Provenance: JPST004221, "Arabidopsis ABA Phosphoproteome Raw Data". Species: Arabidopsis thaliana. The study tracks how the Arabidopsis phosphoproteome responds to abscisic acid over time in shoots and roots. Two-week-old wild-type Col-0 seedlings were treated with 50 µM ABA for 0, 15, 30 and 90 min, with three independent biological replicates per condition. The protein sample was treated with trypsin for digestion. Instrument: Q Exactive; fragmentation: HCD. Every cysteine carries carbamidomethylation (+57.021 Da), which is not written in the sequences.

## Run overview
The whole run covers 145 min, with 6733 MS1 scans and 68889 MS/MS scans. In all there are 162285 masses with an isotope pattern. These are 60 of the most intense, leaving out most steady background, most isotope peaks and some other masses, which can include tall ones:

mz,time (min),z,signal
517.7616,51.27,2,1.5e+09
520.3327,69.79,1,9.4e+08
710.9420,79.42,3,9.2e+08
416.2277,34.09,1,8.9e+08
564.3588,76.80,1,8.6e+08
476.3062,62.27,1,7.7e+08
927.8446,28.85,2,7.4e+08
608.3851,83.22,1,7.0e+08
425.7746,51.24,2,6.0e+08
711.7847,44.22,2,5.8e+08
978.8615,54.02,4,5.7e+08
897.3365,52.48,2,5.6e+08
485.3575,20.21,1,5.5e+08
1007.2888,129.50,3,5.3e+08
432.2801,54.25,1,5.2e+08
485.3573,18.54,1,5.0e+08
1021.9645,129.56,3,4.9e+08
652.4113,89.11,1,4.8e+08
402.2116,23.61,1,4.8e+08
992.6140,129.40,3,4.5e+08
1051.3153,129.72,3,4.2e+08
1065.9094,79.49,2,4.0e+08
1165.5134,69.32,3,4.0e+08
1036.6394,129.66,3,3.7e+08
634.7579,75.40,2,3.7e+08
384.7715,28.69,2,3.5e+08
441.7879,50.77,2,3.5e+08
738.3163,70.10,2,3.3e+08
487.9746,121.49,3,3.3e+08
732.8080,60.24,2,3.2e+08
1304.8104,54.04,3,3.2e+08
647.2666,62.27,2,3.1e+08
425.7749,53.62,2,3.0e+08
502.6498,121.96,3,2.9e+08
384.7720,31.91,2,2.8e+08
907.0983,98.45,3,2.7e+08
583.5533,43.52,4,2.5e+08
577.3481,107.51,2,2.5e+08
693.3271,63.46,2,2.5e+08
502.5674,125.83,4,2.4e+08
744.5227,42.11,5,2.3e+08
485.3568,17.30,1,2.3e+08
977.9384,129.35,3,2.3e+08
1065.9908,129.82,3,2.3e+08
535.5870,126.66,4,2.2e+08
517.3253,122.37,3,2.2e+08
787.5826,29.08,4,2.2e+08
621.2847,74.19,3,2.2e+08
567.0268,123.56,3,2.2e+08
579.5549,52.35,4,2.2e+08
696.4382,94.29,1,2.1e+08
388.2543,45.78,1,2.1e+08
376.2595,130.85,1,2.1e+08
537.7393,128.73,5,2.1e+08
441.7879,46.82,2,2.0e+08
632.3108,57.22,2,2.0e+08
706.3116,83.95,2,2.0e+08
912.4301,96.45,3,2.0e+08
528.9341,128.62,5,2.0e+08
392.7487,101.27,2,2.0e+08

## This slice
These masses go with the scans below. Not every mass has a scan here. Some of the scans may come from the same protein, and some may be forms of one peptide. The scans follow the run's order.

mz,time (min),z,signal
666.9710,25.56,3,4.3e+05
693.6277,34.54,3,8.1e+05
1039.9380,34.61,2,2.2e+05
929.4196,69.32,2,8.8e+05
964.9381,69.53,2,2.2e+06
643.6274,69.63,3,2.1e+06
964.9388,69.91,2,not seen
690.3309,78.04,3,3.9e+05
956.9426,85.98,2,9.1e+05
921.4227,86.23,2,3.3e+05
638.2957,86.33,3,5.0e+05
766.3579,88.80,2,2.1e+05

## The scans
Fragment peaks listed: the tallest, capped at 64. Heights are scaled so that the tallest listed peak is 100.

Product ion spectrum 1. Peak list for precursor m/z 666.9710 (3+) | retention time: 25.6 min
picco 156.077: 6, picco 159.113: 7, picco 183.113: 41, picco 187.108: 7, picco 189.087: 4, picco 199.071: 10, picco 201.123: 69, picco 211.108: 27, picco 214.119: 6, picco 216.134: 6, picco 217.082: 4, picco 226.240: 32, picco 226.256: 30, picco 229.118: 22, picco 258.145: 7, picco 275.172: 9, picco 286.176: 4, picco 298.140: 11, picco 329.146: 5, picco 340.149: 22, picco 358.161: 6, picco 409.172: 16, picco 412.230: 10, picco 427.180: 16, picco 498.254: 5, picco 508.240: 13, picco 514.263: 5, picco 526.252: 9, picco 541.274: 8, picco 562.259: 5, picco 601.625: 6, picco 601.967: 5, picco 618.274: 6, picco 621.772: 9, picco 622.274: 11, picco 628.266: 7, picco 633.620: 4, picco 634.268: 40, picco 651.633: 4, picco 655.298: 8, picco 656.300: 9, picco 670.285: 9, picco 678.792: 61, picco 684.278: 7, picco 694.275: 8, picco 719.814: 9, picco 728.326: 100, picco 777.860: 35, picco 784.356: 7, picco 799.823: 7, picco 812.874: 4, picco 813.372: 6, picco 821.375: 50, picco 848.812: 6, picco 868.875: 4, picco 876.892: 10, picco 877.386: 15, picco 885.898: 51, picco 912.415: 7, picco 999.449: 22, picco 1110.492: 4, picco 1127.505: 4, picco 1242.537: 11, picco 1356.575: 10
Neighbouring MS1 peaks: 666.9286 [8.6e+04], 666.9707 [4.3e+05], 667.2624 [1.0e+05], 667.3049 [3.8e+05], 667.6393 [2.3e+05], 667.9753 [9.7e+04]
Peak labels:
y(2)	275.172
y(3)	412.230
y(4)	541.274
y(5)	656.300
y(6)	784.356
y(7)	912.415
y(8)	999.449
y(9)	1127.505
y(10)	1242.537
y(10)^2	621.772
y(11)	1356.575
y(11)^2	678.792
y(12)^2	728.326
y(13)^2	777.860
y(14)^2	821.375
y(15)^2	885.898
b(2)	229.118
b(3)	358.161
y(2)-NH3	258.145
y(11)-NH3^2	670.285
y(12)-NH3^2	719.814
y(15)-H2O^2	876.892
y(15)-NH3^2	877.386
b(2)-H2O	211.108
b(3)-H2O	340.149
b(4)-H2O	427.180
b(5)-H2O	526.252
a(2)	201.123
int SV-CO	159.113
int SV	187.108
int ES-CO	189.087
int ES-H2O	199.071
int VN	214.119
int ES	217.082
int SVV	286.176
int VND	329.146
y(10)^2+i	622.274
Interpretation: EVESVVNDQSQQDEHQK
Estimated probability: 99%
Not ruled out: n/a
Source protein: hypothetical protein (At1g27090, A0A178W3A8)

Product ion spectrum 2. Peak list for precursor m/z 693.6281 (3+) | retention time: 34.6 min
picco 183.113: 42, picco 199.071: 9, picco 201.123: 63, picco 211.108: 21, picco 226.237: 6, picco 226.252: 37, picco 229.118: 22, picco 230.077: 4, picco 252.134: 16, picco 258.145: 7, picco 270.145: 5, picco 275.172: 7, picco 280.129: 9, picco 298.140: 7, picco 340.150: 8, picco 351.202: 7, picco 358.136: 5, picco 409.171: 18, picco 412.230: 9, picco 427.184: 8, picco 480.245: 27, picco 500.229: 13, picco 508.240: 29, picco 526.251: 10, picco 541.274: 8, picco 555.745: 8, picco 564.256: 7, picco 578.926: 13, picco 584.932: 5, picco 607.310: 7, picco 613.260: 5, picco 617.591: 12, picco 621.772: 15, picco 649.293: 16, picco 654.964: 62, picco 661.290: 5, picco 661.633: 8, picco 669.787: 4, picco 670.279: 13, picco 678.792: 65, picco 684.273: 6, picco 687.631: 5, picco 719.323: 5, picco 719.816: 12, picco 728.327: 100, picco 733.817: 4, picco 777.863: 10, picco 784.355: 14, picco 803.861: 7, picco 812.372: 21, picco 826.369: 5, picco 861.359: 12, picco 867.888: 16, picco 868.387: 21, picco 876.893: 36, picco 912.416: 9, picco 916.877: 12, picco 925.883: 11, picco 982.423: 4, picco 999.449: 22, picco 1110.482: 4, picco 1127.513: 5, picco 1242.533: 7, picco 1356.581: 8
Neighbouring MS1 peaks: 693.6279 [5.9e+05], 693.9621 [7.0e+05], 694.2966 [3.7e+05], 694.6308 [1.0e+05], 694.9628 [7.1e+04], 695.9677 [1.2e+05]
Against scan 1, the neutral mass is about 79.97 Da heavier. Shared peaks include that scan's y(8), y(9), y(10), y(10)^2, y(11), y(11)^2, y(12)^2 and y(13)^2. Shifted by that mass, divided by the ion's charge: that scan's y(14)^2 to 861.359, y(15)^2 to 925.883.
Peak labels:
y(2)	275.172
y(3)	412.230
y(4)	541.274
y(6)	784.355
y(7)	912.416
y(8)	999.449
y(8)^2	500.229
y(9)	1127.513
y(9)^2	564.256
y(10)	1242.533
y(10)^2	621.772
y(11)	1356.581
y(11)^2	678.792
y(12)^2	728.327
y(13)^2	777.863
y(14)^2	861.359
y(15)^2	925.883
y(15)^3	617.591
b(2)	229.118
y(2)-NH3	258.145
y(8)-NH3	982.423
y(9)-NH3	1110.482
y(9)-NH3^2	555.745
y(10)-NH3^2	613.260
y(11)-H2O^2	669.787
y(11)-NH3^2	670.279
y(12)-H2O^2	719.323
y(12)-NH3^2	719.816
y(14)-H3PO4^2	812.372
y(15)-H3PO4^2	876.893
y(15)-H2O^2	916.877
b(2)-H2O	211.108
b(3)-H2O	340.150
b(4)-H3PO4	427.184
b(5)-H3PO4	526.251
a(2)	201.123
precursor-H2O^3	687.631
int ND	230.077
int NDQ	358.136
Interpretation: EVES[Phospho]VVNDQSQQDEHQK
Estimated probability: 99%
Not ruled out: n/a
Source protein: hypothetical protein (At1g27090, A0A178W3A8)

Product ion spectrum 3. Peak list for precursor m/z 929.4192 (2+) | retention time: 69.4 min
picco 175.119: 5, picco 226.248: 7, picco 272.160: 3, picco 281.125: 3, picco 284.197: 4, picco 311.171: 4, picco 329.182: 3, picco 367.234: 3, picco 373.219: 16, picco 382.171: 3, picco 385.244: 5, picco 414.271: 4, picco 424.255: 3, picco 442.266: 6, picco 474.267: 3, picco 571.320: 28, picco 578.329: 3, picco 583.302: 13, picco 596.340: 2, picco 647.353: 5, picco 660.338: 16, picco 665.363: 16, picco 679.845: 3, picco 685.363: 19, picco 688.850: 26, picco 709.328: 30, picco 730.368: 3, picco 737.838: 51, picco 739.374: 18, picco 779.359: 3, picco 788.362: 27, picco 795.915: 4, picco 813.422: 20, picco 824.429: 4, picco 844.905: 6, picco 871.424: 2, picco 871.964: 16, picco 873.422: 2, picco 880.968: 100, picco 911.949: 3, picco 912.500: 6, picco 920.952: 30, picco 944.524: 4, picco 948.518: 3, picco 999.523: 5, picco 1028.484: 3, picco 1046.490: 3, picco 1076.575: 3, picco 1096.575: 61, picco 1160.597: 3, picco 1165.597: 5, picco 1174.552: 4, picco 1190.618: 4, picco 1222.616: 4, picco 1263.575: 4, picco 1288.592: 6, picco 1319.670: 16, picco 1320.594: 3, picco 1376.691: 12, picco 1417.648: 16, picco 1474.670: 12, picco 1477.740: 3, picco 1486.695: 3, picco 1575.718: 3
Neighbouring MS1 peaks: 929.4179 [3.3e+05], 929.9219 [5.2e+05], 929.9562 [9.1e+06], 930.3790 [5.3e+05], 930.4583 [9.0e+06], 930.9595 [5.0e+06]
Peak labels:
y(9)	944.524
y(11)	1160.597
y(17)-H3PO4^2	844.905
Interpretation: ATASS[Phospho]EASEGPVM[Oxidation]GLINK
Estimated probability: 25%
Not ruled out: ATAS[Phospho]SEASEGPVM[Oxidation]GLINK - 20%
Source protein: hypothetical protein (At1g27090, A0A178W3A8), if the peptide is right

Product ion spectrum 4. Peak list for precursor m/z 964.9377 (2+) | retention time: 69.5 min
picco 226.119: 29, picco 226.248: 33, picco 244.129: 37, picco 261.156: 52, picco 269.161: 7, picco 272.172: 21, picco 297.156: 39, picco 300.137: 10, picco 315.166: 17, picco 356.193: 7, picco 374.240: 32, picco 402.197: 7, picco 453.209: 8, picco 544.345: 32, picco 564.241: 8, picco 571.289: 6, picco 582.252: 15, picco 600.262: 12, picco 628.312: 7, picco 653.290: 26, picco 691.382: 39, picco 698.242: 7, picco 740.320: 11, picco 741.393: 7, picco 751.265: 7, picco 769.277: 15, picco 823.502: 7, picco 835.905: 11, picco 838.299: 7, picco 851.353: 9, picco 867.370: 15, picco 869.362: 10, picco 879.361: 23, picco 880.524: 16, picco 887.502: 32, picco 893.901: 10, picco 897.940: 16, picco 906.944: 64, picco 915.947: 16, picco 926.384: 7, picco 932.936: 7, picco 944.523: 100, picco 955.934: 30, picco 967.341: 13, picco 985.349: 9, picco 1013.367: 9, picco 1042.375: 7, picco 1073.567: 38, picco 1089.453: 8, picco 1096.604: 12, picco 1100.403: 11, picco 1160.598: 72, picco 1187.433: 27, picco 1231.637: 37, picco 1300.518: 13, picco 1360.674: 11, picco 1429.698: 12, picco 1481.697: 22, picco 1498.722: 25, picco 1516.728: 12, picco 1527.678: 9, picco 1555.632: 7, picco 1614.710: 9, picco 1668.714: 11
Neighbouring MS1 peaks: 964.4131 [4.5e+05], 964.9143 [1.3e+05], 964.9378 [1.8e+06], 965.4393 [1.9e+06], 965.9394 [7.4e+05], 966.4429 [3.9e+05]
Peak labels:
y(2)	261.156
y(3)	374.240
y(5)	544.345
y(6)	691.382
y(8)	887.502
y(9)	944.523
y(10)	1073.567
y(11)	1160.598
y(12)	1231.637
y(13)	1360.674
y(14)	1527.678
y(15)	1614.710
y(17)^2	893.901
b(3)	244.129
b(4)	315.166
b(5)	402.197
b(7)	698.242
b(8)	769.277
b(10)	985.349
b(11)	1042.375
b(16)	1555.632
b(17)	1668.714
y(8)-CH4SO	823.502
y(9)-CH4SO	880.524
y(11)-CH4SO	1096.604
y(14)-H3PO4	1429.698
y(15)-H3PO4	1516.728
b(3)-H2O	226.119
b(4)-H2O	297.156
b(7)-H3PO4	600.262
b(8)-H2O	751.265
b(9)-H2O	838.299
b(10)-H2O	967.341
precursor-H3PO4^2	915.947
precursor-CH4SO^2	932.936
precursor-H2O^2	955.934
Interpretation: AATASS[Phospho]EASEGPVM[Oxidation]GLINK
Estimated probability: 98%
Not ruled out: n/a
Source protein: hypothetical protein (At1g27090, A0A178W3A8)

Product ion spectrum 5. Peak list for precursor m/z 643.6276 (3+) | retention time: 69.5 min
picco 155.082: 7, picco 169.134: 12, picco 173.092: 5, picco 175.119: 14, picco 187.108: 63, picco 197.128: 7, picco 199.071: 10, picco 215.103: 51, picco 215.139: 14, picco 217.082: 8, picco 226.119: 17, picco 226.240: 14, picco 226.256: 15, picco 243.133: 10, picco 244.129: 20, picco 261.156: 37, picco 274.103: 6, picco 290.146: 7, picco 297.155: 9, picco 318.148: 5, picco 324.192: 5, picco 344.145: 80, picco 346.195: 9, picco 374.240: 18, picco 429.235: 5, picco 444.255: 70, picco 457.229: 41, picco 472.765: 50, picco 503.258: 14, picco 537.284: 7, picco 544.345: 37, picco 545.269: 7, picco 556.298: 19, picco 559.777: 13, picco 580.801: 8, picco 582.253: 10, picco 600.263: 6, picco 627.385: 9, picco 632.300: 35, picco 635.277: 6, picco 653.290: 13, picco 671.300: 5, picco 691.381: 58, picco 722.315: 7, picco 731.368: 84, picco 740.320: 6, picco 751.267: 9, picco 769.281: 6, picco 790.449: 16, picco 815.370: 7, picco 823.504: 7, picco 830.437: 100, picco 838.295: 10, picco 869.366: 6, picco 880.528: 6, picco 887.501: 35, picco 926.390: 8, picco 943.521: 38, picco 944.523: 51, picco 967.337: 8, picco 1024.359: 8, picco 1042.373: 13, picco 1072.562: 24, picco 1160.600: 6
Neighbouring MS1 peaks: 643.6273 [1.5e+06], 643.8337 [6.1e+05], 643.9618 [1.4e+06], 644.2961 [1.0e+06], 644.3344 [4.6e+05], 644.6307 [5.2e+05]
Peak labels:
y(2)	261.156
y(3)	374.240
y(5)	544.345
y(6)	691.381
y(6)^2	346.195
y(7)	790.449
y(8)	887.501
y(8)^2	444.255
y(9)	944.523
y(9)^2	472.765
y(10)^2	537.284
y(11)	1160.600
y(11)^2	580.801
b(3)	244.129
b(8)	769.281
b(11)	1042.373
y(6)-CH4SO	627.385
y(8)-CH4SO	823.504
y(9)-CH4SO	880.528
b(3)-H2O	226.119
b(4)-H2O	297.155
b(7)-H3PO4	600.263
b(8)-H3PO4	671.300
b(8)-H2O	751.267
b(9)-H2O	838.295
b(10)-H2O	967.337
b(11)-H2O	1024.359
int SEG	274.103
int M[Oxidation]GL	318.148
Interpretation: AATASS[Phospho]EASEGPVM[Oxidation]GLINK
Estimated probability: 45%
Not ruled out: AATAS[Phospho]SEASEGPVM[Oxidation]GLINK - 30%; AAT[Phospho]ASSEASEGPVM[Oxidation]GLINK - 25%
Source protein: hypothetical protein (At1g27090, A0A178W3A8)
Probably mixed in: DVEIVVENVDR (2+), giving y(1) 175.119, b(2) 215.103, y(2) 290.146, b(3) 344.145, b(4) 457.229, y(4) 503.258, b(5) 556.298, y(5) 632.300, y(6) 731.368, y(7) 830.437, y(8) 943.521, y(9) 1072.562

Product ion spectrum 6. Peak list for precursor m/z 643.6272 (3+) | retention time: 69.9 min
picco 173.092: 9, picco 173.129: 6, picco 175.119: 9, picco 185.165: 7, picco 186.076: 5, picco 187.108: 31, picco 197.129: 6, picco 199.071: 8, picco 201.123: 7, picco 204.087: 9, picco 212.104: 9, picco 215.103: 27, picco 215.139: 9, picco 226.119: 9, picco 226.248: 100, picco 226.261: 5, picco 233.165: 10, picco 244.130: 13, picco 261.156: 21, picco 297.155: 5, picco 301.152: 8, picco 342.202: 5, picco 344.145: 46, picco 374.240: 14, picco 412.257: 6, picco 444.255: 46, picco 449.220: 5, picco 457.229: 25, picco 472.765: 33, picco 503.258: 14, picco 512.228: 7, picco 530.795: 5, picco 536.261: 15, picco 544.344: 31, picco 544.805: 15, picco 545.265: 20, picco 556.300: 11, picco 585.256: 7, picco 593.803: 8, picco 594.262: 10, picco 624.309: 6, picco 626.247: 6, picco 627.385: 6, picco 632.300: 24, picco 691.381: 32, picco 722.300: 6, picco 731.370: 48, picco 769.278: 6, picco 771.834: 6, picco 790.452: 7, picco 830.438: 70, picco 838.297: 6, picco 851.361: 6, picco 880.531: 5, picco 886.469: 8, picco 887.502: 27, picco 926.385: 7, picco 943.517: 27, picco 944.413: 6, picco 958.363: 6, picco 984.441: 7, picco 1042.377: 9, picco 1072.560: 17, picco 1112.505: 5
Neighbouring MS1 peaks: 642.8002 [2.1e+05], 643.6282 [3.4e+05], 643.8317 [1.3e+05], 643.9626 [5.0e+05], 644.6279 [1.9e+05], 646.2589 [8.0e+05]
Peak labels:
y(2)	261.156
y(3)	374.240
y(5)	544.344
y(6)	691.381
y(7)	790.452
y(8)	887.502
y(8)^2	444.255
y(9)^2	472.765
b(3)	244.130
b(8)	769.278
b(11)	1042.377
y(6)-CH4SO	627.385
y(8)-CH4SO^2	412.257
y(9)-CH4SO	880.531
b(3)-H2O	226.119
b(4)-H2O	297.155
b(9)-H2O	838.297
Interpretation: AATASS[Phospho]EASEGPVM[Oxidation]GLINK
Estimated probability: 40%
Not ruled out: AATAS[Phospho]SEASEGPVM[Oxidation]GLINK - 30%; AAT[Phospho]ASSEASEGPVM[Oxidation]GLINK - 20%; AATASSEAS[Phospho]EGPVM[Oxidation]GLINK - 5%
Source protein: hypothetical protein (At1g27090, A0A178W3A8)
Probably mixed in: DVEIVVENVDR (2+), giving y(1) 175.119, b(2) 215.103, b(3) 344.145, b(4) 457.229, y(4) 503.258, b(5) 556.300, y(5) 632.300, y(6) 731.370, y(7) 830.438, y(8) 943.517, y(9) 1072.560

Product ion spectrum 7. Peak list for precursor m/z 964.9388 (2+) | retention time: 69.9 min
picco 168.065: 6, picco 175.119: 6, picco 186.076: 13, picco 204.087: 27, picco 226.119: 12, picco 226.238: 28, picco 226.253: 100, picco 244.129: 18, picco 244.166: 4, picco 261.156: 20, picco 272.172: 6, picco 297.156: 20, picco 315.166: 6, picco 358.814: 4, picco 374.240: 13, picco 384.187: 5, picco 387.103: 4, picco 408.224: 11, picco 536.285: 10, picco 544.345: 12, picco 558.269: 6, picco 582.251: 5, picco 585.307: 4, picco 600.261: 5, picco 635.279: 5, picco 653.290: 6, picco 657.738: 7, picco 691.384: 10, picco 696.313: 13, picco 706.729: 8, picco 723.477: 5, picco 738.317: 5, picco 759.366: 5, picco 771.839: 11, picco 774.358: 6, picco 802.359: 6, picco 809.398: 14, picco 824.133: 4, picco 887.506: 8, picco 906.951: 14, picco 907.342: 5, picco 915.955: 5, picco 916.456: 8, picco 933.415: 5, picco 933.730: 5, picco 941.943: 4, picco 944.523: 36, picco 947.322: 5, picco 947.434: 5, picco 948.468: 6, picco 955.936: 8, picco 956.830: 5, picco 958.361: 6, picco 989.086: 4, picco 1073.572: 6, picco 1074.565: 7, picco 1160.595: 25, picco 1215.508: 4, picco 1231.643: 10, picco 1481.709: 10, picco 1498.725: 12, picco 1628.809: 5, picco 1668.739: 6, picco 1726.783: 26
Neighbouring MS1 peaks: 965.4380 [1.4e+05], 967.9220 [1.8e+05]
Same precursor as scan 4 and at about the same time. Recurring here: scan 4's y(3), y(5), y(6), y(8), y(9), y(10), y(11) and y(12).
Peak labels:
y(2)	261.156
y(3)	374.240
y(5)	544.345
y(6)	691.384
y(8)	887.506
y(9)	944.523
y(10)	1073.572
y(11)	1160.595
y(12)	1231.643
b(3)	244.129
b(4)	315.166
b(3)-H2O	226.119
b(4)-H2O	297.156
b(5)-H2O	384.187
b(7)-H3PO4	600.261
precursor-H3PO4^2	915.955
precursor-H2O^2	955.936
precursor-H3PO4^2+i	916.456
Interpretation: AATASS[Phospho]EASEGPVM[Oxidation]GLINK
Estimated probability: 60%
Not ruled out: AATAS[Phospho]SEASEGPVM[Oxidation]GLINK - 40%
Source protein: hypothetical protein (At1g27090, A0A178W3A8)

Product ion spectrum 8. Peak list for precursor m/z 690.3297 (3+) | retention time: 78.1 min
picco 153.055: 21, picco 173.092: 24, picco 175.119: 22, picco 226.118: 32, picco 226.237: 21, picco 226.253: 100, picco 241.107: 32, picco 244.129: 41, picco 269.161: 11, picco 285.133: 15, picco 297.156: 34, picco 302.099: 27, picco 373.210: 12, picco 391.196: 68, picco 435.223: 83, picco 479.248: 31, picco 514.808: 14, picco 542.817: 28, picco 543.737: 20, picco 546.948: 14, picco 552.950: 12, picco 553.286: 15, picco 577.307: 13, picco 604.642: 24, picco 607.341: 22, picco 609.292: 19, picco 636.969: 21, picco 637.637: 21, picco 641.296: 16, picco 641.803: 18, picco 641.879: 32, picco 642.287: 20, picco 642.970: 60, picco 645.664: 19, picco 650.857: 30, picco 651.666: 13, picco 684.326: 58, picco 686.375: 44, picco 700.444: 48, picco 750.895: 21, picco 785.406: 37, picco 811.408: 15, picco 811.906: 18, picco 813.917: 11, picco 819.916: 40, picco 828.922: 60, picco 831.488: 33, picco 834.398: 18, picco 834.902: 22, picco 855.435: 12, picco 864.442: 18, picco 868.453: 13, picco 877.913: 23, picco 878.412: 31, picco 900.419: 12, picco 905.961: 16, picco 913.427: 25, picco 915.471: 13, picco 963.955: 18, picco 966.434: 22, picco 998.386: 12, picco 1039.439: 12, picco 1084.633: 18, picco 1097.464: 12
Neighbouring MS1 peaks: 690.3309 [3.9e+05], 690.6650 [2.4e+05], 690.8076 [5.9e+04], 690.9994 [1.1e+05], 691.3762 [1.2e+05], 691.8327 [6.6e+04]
Relative to scan 4, this peptide measures about 140.11 Da heavier. Recurring here: scan 4's b(3). Shifted by that mass, divided by the ion's charge: that scan's y(6) to 831.488 (y(7) here), y(9) to 1084.633 (y(10) here), y(17)^2 to 963.955 (y(18)^2 here).
Peak labels:
y(1)	175.119
y(6)	700.444
y(7)	831.488
y(10)	1084.633
y(10)^2	542.817
y(11)^2	607.341
y(12)^2	650.857
y(13)^2	686.375
y(14)^2	750.895
y(15)^2	834.398
y(16)^2	877.913
y(17)^2	913.427
y(17)^3	609.292
y(18)^2	963.955
y(18)^3	642.970
b(3)	244.129
y(15)-H3PO4^2	785.406
y(16)-H3PO4^2	828.922
y(17)-H3PO4^2	864.442
b(3)-H2O	226.118
b(4)-H2O	297.156
precursor-H2O^3	684.326
y(15)^2+i	834.902
y(16)^2+i	878.412
Interpretation: AATASS[Phospho]EASEGPVMGLINKR
Estimated probability: 98%
Not ruled out: n/a
Source protein: hypothetical protein (At1g27090, A0A178W3A8)

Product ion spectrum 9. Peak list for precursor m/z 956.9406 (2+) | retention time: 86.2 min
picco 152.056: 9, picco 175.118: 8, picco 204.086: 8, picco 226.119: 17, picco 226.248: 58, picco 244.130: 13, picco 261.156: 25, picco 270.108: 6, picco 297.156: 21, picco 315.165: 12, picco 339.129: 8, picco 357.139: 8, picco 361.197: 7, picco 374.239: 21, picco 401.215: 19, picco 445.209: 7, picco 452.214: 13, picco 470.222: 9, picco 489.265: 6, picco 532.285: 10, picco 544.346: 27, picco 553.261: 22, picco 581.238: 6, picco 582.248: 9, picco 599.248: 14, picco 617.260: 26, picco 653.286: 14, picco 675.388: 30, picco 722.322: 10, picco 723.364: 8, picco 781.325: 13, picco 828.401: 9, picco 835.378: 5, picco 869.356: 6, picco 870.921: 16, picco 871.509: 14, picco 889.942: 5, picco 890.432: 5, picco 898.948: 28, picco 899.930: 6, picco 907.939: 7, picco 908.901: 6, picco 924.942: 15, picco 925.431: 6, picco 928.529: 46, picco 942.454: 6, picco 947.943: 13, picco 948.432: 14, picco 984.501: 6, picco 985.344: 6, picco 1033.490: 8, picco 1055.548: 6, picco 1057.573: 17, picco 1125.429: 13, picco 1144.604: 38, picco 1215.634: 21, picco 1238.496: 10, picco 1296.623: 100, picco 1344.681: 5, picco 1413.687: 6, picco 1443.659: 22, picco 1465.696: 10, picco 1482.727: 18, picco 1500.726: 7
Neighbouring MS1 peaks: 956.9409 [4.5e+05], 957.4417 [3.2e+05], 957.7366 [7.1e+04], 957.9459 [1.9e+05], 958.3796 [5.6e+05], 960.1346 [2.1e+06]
Relative to scan 4, the neutral mass is about 15.99 Da lighter. Shared peaks include scan 4's b(3), b(4), b(10), y(2), y(3) and y(5). Shifted by that mass: scan 4's y(6) to 675.388, y(8) to 871.509, y(9) to 928.529, y(10) to 1057.573, y(11) to 1144.604.
Peak labels:
y(2)	261.156
y(3)	374.239
y(5)	544.346
y(6)	675.388
y(8)	871.509
y(9)	928.529
y(10)	1057.573
y(11)	1144.604
y(12)	1215.634
y(13)	1344.681
y(16)^2	835.378
b(3)	244.130
b(4)	315.165
b(10)	985.344
b(13)	1238.496
y(15)-H3PO4	1500.726
b(3)-H2O	226.119
b(4)-H2O	297.156
precursor-H2O^2	947.943
precursor-NH3^2	948.432
Interpretation: AATASS[Phospho]EASEGPVMGLINK
Estimated probability: 60%
Not ruled out: AATAS[Phospho]SEASEGPVMGLINK - 40%
Source protein: hypothetical protein (At1g27090, A0A178W3A8)

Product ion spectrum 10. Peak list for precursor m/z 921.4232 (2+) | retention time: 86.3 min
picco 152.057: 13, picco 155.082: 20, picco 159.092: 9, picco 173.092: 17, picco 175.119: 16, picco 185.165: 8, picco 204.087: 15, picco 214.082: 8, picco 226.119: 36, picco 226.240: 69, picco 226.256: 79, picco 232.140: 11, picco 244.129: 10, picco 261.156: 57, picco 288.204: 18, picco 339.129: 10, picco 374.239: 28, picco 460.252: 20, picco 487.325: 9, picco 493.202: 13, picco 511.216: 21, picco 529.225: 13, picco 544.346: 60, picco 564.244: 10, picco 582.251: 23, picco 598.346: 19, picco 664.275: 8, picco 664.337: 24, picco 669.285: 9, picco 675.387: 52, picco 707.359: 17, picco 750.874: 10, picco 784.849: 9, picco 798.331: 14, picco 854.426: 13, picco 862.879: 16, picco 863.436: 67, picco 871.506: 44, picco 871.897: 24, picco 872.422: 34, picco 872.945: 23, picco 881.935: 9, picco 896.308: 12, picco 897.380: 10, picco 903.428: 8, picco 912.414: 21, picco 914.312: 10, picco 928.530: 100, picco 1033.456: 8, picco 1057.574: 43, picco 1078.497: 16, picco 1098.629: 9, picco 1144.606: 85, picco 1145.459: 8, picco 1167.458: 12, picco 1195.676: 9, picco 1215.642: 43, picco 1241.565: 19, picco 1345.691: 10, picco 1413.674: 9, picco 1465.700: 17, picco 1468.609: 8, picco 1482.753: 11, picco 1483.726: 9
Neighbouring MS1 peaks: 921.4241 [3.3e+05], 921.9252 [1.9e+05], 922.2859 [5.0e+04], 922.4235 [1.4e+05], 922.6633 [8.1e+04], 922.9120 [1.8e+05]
Compared with scan 4, the neutral mass is about 87.03 Da lighter. Recurring here: that scan's y(2), y(3) and y(5). Shifted by that mass: scan 4's b(16) to 1468.609 (b(15) here), y(12) to 1144.606 (y(11) here).
Peak labels:
y(2)	261.156
y(3)	374.239
y(4)	487.325
y(5)	544.346
y(6)	675.387
y(8)	871.506
y(9)	928.530
y(10)	1057.574
y(11)	1144.606
y(12)	1215.642
b(2)	173.092
b(3)	244.129
b(9)	914.312
b(12)	1167.458
b(15)	1468.609
y(13)-NH3^2	664.337
y(14)-H3PO4^2	707.359
y(15)-H3PO4^2	750.874
b(2)-H2O	155.082
b(3)-H2O	226.119
b(6)-H3PO4	529.225
b(9)-H2O	896.308
precursor-H2O^2	912.414
Interpretation: ATASS[Phospho]EASEGPVMGLINK
Estimated probability: 90%
Not ruled out: ATAS[Phospho]SEASEGPVMGLINK - 10%
Source protein: hypothetical protein (At1g27090, A0A178W3A8)

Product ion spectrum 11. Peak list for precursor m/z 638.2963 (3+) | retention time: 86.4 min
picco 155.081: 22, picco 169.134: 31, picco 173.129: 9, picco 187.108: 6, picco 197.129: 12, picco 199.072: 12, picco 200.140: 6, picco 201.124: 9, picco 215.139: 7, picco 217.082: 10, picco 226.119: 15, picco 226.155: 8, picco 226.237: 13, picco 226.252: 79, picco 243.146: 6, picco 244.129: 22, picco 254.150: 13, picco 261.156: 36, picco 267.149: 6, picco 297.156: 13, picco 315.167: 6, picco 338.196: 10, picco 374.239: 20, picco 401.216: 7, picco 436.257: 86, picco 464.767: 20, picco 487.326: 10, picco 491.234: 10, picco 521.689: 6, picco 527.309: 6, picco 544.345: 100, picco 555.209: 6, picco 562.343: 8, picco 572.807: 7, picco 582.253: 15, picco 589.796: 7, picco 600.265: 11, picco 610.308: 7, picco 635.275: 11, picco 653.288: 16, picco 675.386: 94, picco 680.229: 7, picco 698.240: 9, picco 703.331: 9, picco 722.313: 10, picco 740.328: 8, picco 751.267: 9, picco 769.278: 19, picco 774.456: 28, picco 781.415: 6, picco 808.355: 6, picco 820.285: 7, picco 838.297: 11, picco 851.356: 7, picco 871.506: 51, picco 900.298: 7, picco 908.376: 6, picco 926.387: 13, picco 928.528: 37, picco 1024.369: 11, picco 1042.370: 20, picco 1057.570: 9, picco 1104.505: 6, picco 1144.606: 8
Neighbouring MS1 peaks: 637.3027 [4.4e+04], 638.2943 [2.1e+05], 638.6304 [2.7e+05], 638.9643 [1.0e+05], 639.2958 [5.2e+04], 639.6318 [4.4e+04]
Peak labels:
y(2)	261.156
y(3)	374.239
y(4)	487.326
y(5)	544.345
y(6)	675.386
y(6)^2	338.196
y(7)	774.456
y(8)	871.506
y(8)^2	436.257
y(9)	928.528
y(9)^2	464.767
y(10)	1057.570
y(11)	1144.606
y(11)^2	572.807
b(3)	244.129
b(4)	315.167
b(7)	698.240
b(8)	769.278
b(11)	1042.370
y(2)-H2O	243.146
b(3)-H2O	226.119
b(4)-H2O	297.156
b(7)-H3PO4	600.265
b(7)-H2O	680.229
b(8)-H2O	751.267
b(9)-H2O	838.297
b(11)-H2O	1024.369
int GP	155.081
int PV-CO	169.134
int PV	197.129
int SE-H2O	199.072
int SE	217.082
int GPV	254.150
Interpretation: AATAS[Phospho]SEASEGPVMGLINK
Estimated probability: 45%
Not ruled out: AATASS[Phospho]EASEGPVMGLINK - 45%; AAT[Phospho]ASSEASEGPVMGLINK - 10%
Source protein: hypothetical protein (At1g27090, A0A178W3A8)

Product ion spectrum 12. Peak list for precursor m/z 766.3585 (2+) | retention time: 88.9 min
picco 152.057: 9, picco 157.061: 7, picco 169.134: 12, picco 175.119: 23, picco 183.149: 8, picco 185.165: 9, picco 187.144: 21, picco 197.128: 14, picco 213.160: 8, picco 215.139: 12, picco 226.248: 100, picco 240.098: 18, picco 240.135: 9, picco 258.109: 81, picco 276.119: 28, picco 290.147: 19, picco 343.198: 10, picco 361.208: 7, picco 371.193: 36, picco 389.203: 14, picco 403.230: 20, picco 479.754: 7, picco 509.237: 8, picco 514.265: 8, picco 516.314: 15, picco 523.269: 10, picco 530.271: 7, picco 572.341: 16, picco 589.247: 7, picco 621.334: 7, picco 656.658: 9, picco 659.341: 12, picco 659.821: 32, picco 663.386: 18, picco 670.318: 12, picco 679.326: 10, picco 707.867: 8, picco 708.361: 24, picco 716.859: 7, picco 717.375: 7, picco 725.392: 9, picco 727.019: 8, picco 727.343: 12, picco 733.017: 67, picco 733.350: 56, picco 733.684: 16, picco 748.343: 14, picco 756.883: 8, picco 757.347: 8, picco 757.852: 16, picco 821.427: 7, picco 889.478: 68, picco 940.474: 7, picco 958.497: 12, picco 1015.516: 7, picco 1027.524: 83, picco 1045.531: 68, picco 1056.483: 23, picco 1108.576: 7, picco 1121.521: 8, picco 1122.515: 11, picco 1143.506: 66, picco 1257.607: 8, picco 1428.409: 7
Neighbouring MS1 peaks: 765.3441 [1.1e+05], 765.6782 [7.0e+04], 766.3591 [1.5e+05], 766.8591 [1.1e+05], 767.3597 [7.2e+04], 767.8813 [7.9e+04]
Peak labels:
y(1)	175.119
y(2)	290.147
y(3)	403.230
y(4)	516.314
y(5)	663.386
y(7)	889.478
y(8)	1056.483
y(9)	1143.506
y(11)^2	679.326
b(3)	276.119
b(4)	389.203
y(8)-H3PO4	958.497
y(8)-H3PO4^2	479.754
y(9)-H3PO4	1045.531
y(9)-H3PO4^2	523.269
y(11)-H2O^2	670.318
b(2)-H2O	157.061
b(3)-H2O	258.109
b(4)-H2O	371.193
a(4)	361.208
precursor-H3PO4^2	717.375
precursor-H2O^2	757.347
int TI-CO	187.144
int TI-H2O	197.128
int TI	215.139
Interpretation: SSTISS[Phospho]PEFIIDR
Estimated probability: 99%
Not ruled out: n/a
Source protein: Uncharacterized protein (C24_LOCUS16202, A0A5S9XMF4)

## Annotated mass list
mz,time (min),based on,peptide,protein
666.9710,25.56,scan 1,EVESVVNDQSQQDEHQK,hypothetical protein (A0A178W3A8)
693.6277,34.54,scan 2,EVES[Phospho]VVNDQSQQDEHQK,hypothetical protein (A0A178W3A8)
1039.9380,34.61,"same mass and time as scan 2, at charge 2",EVES[Phospho]VVNDQSQQDEHQK,hypothetical protein (A0A178W3A8)
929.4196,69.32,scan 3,ATASS[Phospho]EASEGPVM[Oxidation]GLINK (only a guess),"hypothetical protein (A0A178W3A8), if the peptide is right"
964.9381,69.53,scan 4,AATASS[Phospho]EASEGPVM[Oxidation]GLINK,hypothetical protein (A0A178W3A8)
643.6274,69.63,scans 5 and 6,AATASS[Phospho]EASEGPVM[Oxidation]GLINK (site uncertain),hypothetical protein (A0A178W3A8)
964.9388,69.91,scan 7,AATASS[Phospho]EASEGPVM[Oxidation]GLINK (site uncertain),hypothetical protein (A0A178W3A8)
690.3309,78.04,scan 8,AATASS[Phospho]EASEGPVMGLINKR,hypothetical protein (A0A178W3A8)
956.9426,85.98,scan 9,AATASS[Phospho]EASEGPVMGLINK (site uncertain),hypothetical protein (A0A178W3A8)
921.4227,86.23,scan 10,ATASS[Phospho]EASEGPVMGLINK (site uncertain),hypothetical protein (A0A178W3A8)
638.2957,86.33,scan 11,AATAS[Phospho]SEASEGPVMGLINK (site uncertain),hypothetical protein (A0A178W3A8)
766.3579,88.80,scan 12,SSTISS[Phospho]PEFIIDR,Uncharacterized protein (A0A5S9XMF4)

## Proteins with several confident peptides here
- Scans 1, 2, 4, 5, 6, 7, 8, 9, 10 and 11: 4 peptides of hypothetical protein (At1g27090, A0A178W3A8). These scans cover residues 2-21 and 286-302 of its 420 residues. Scan 3 may belong here too.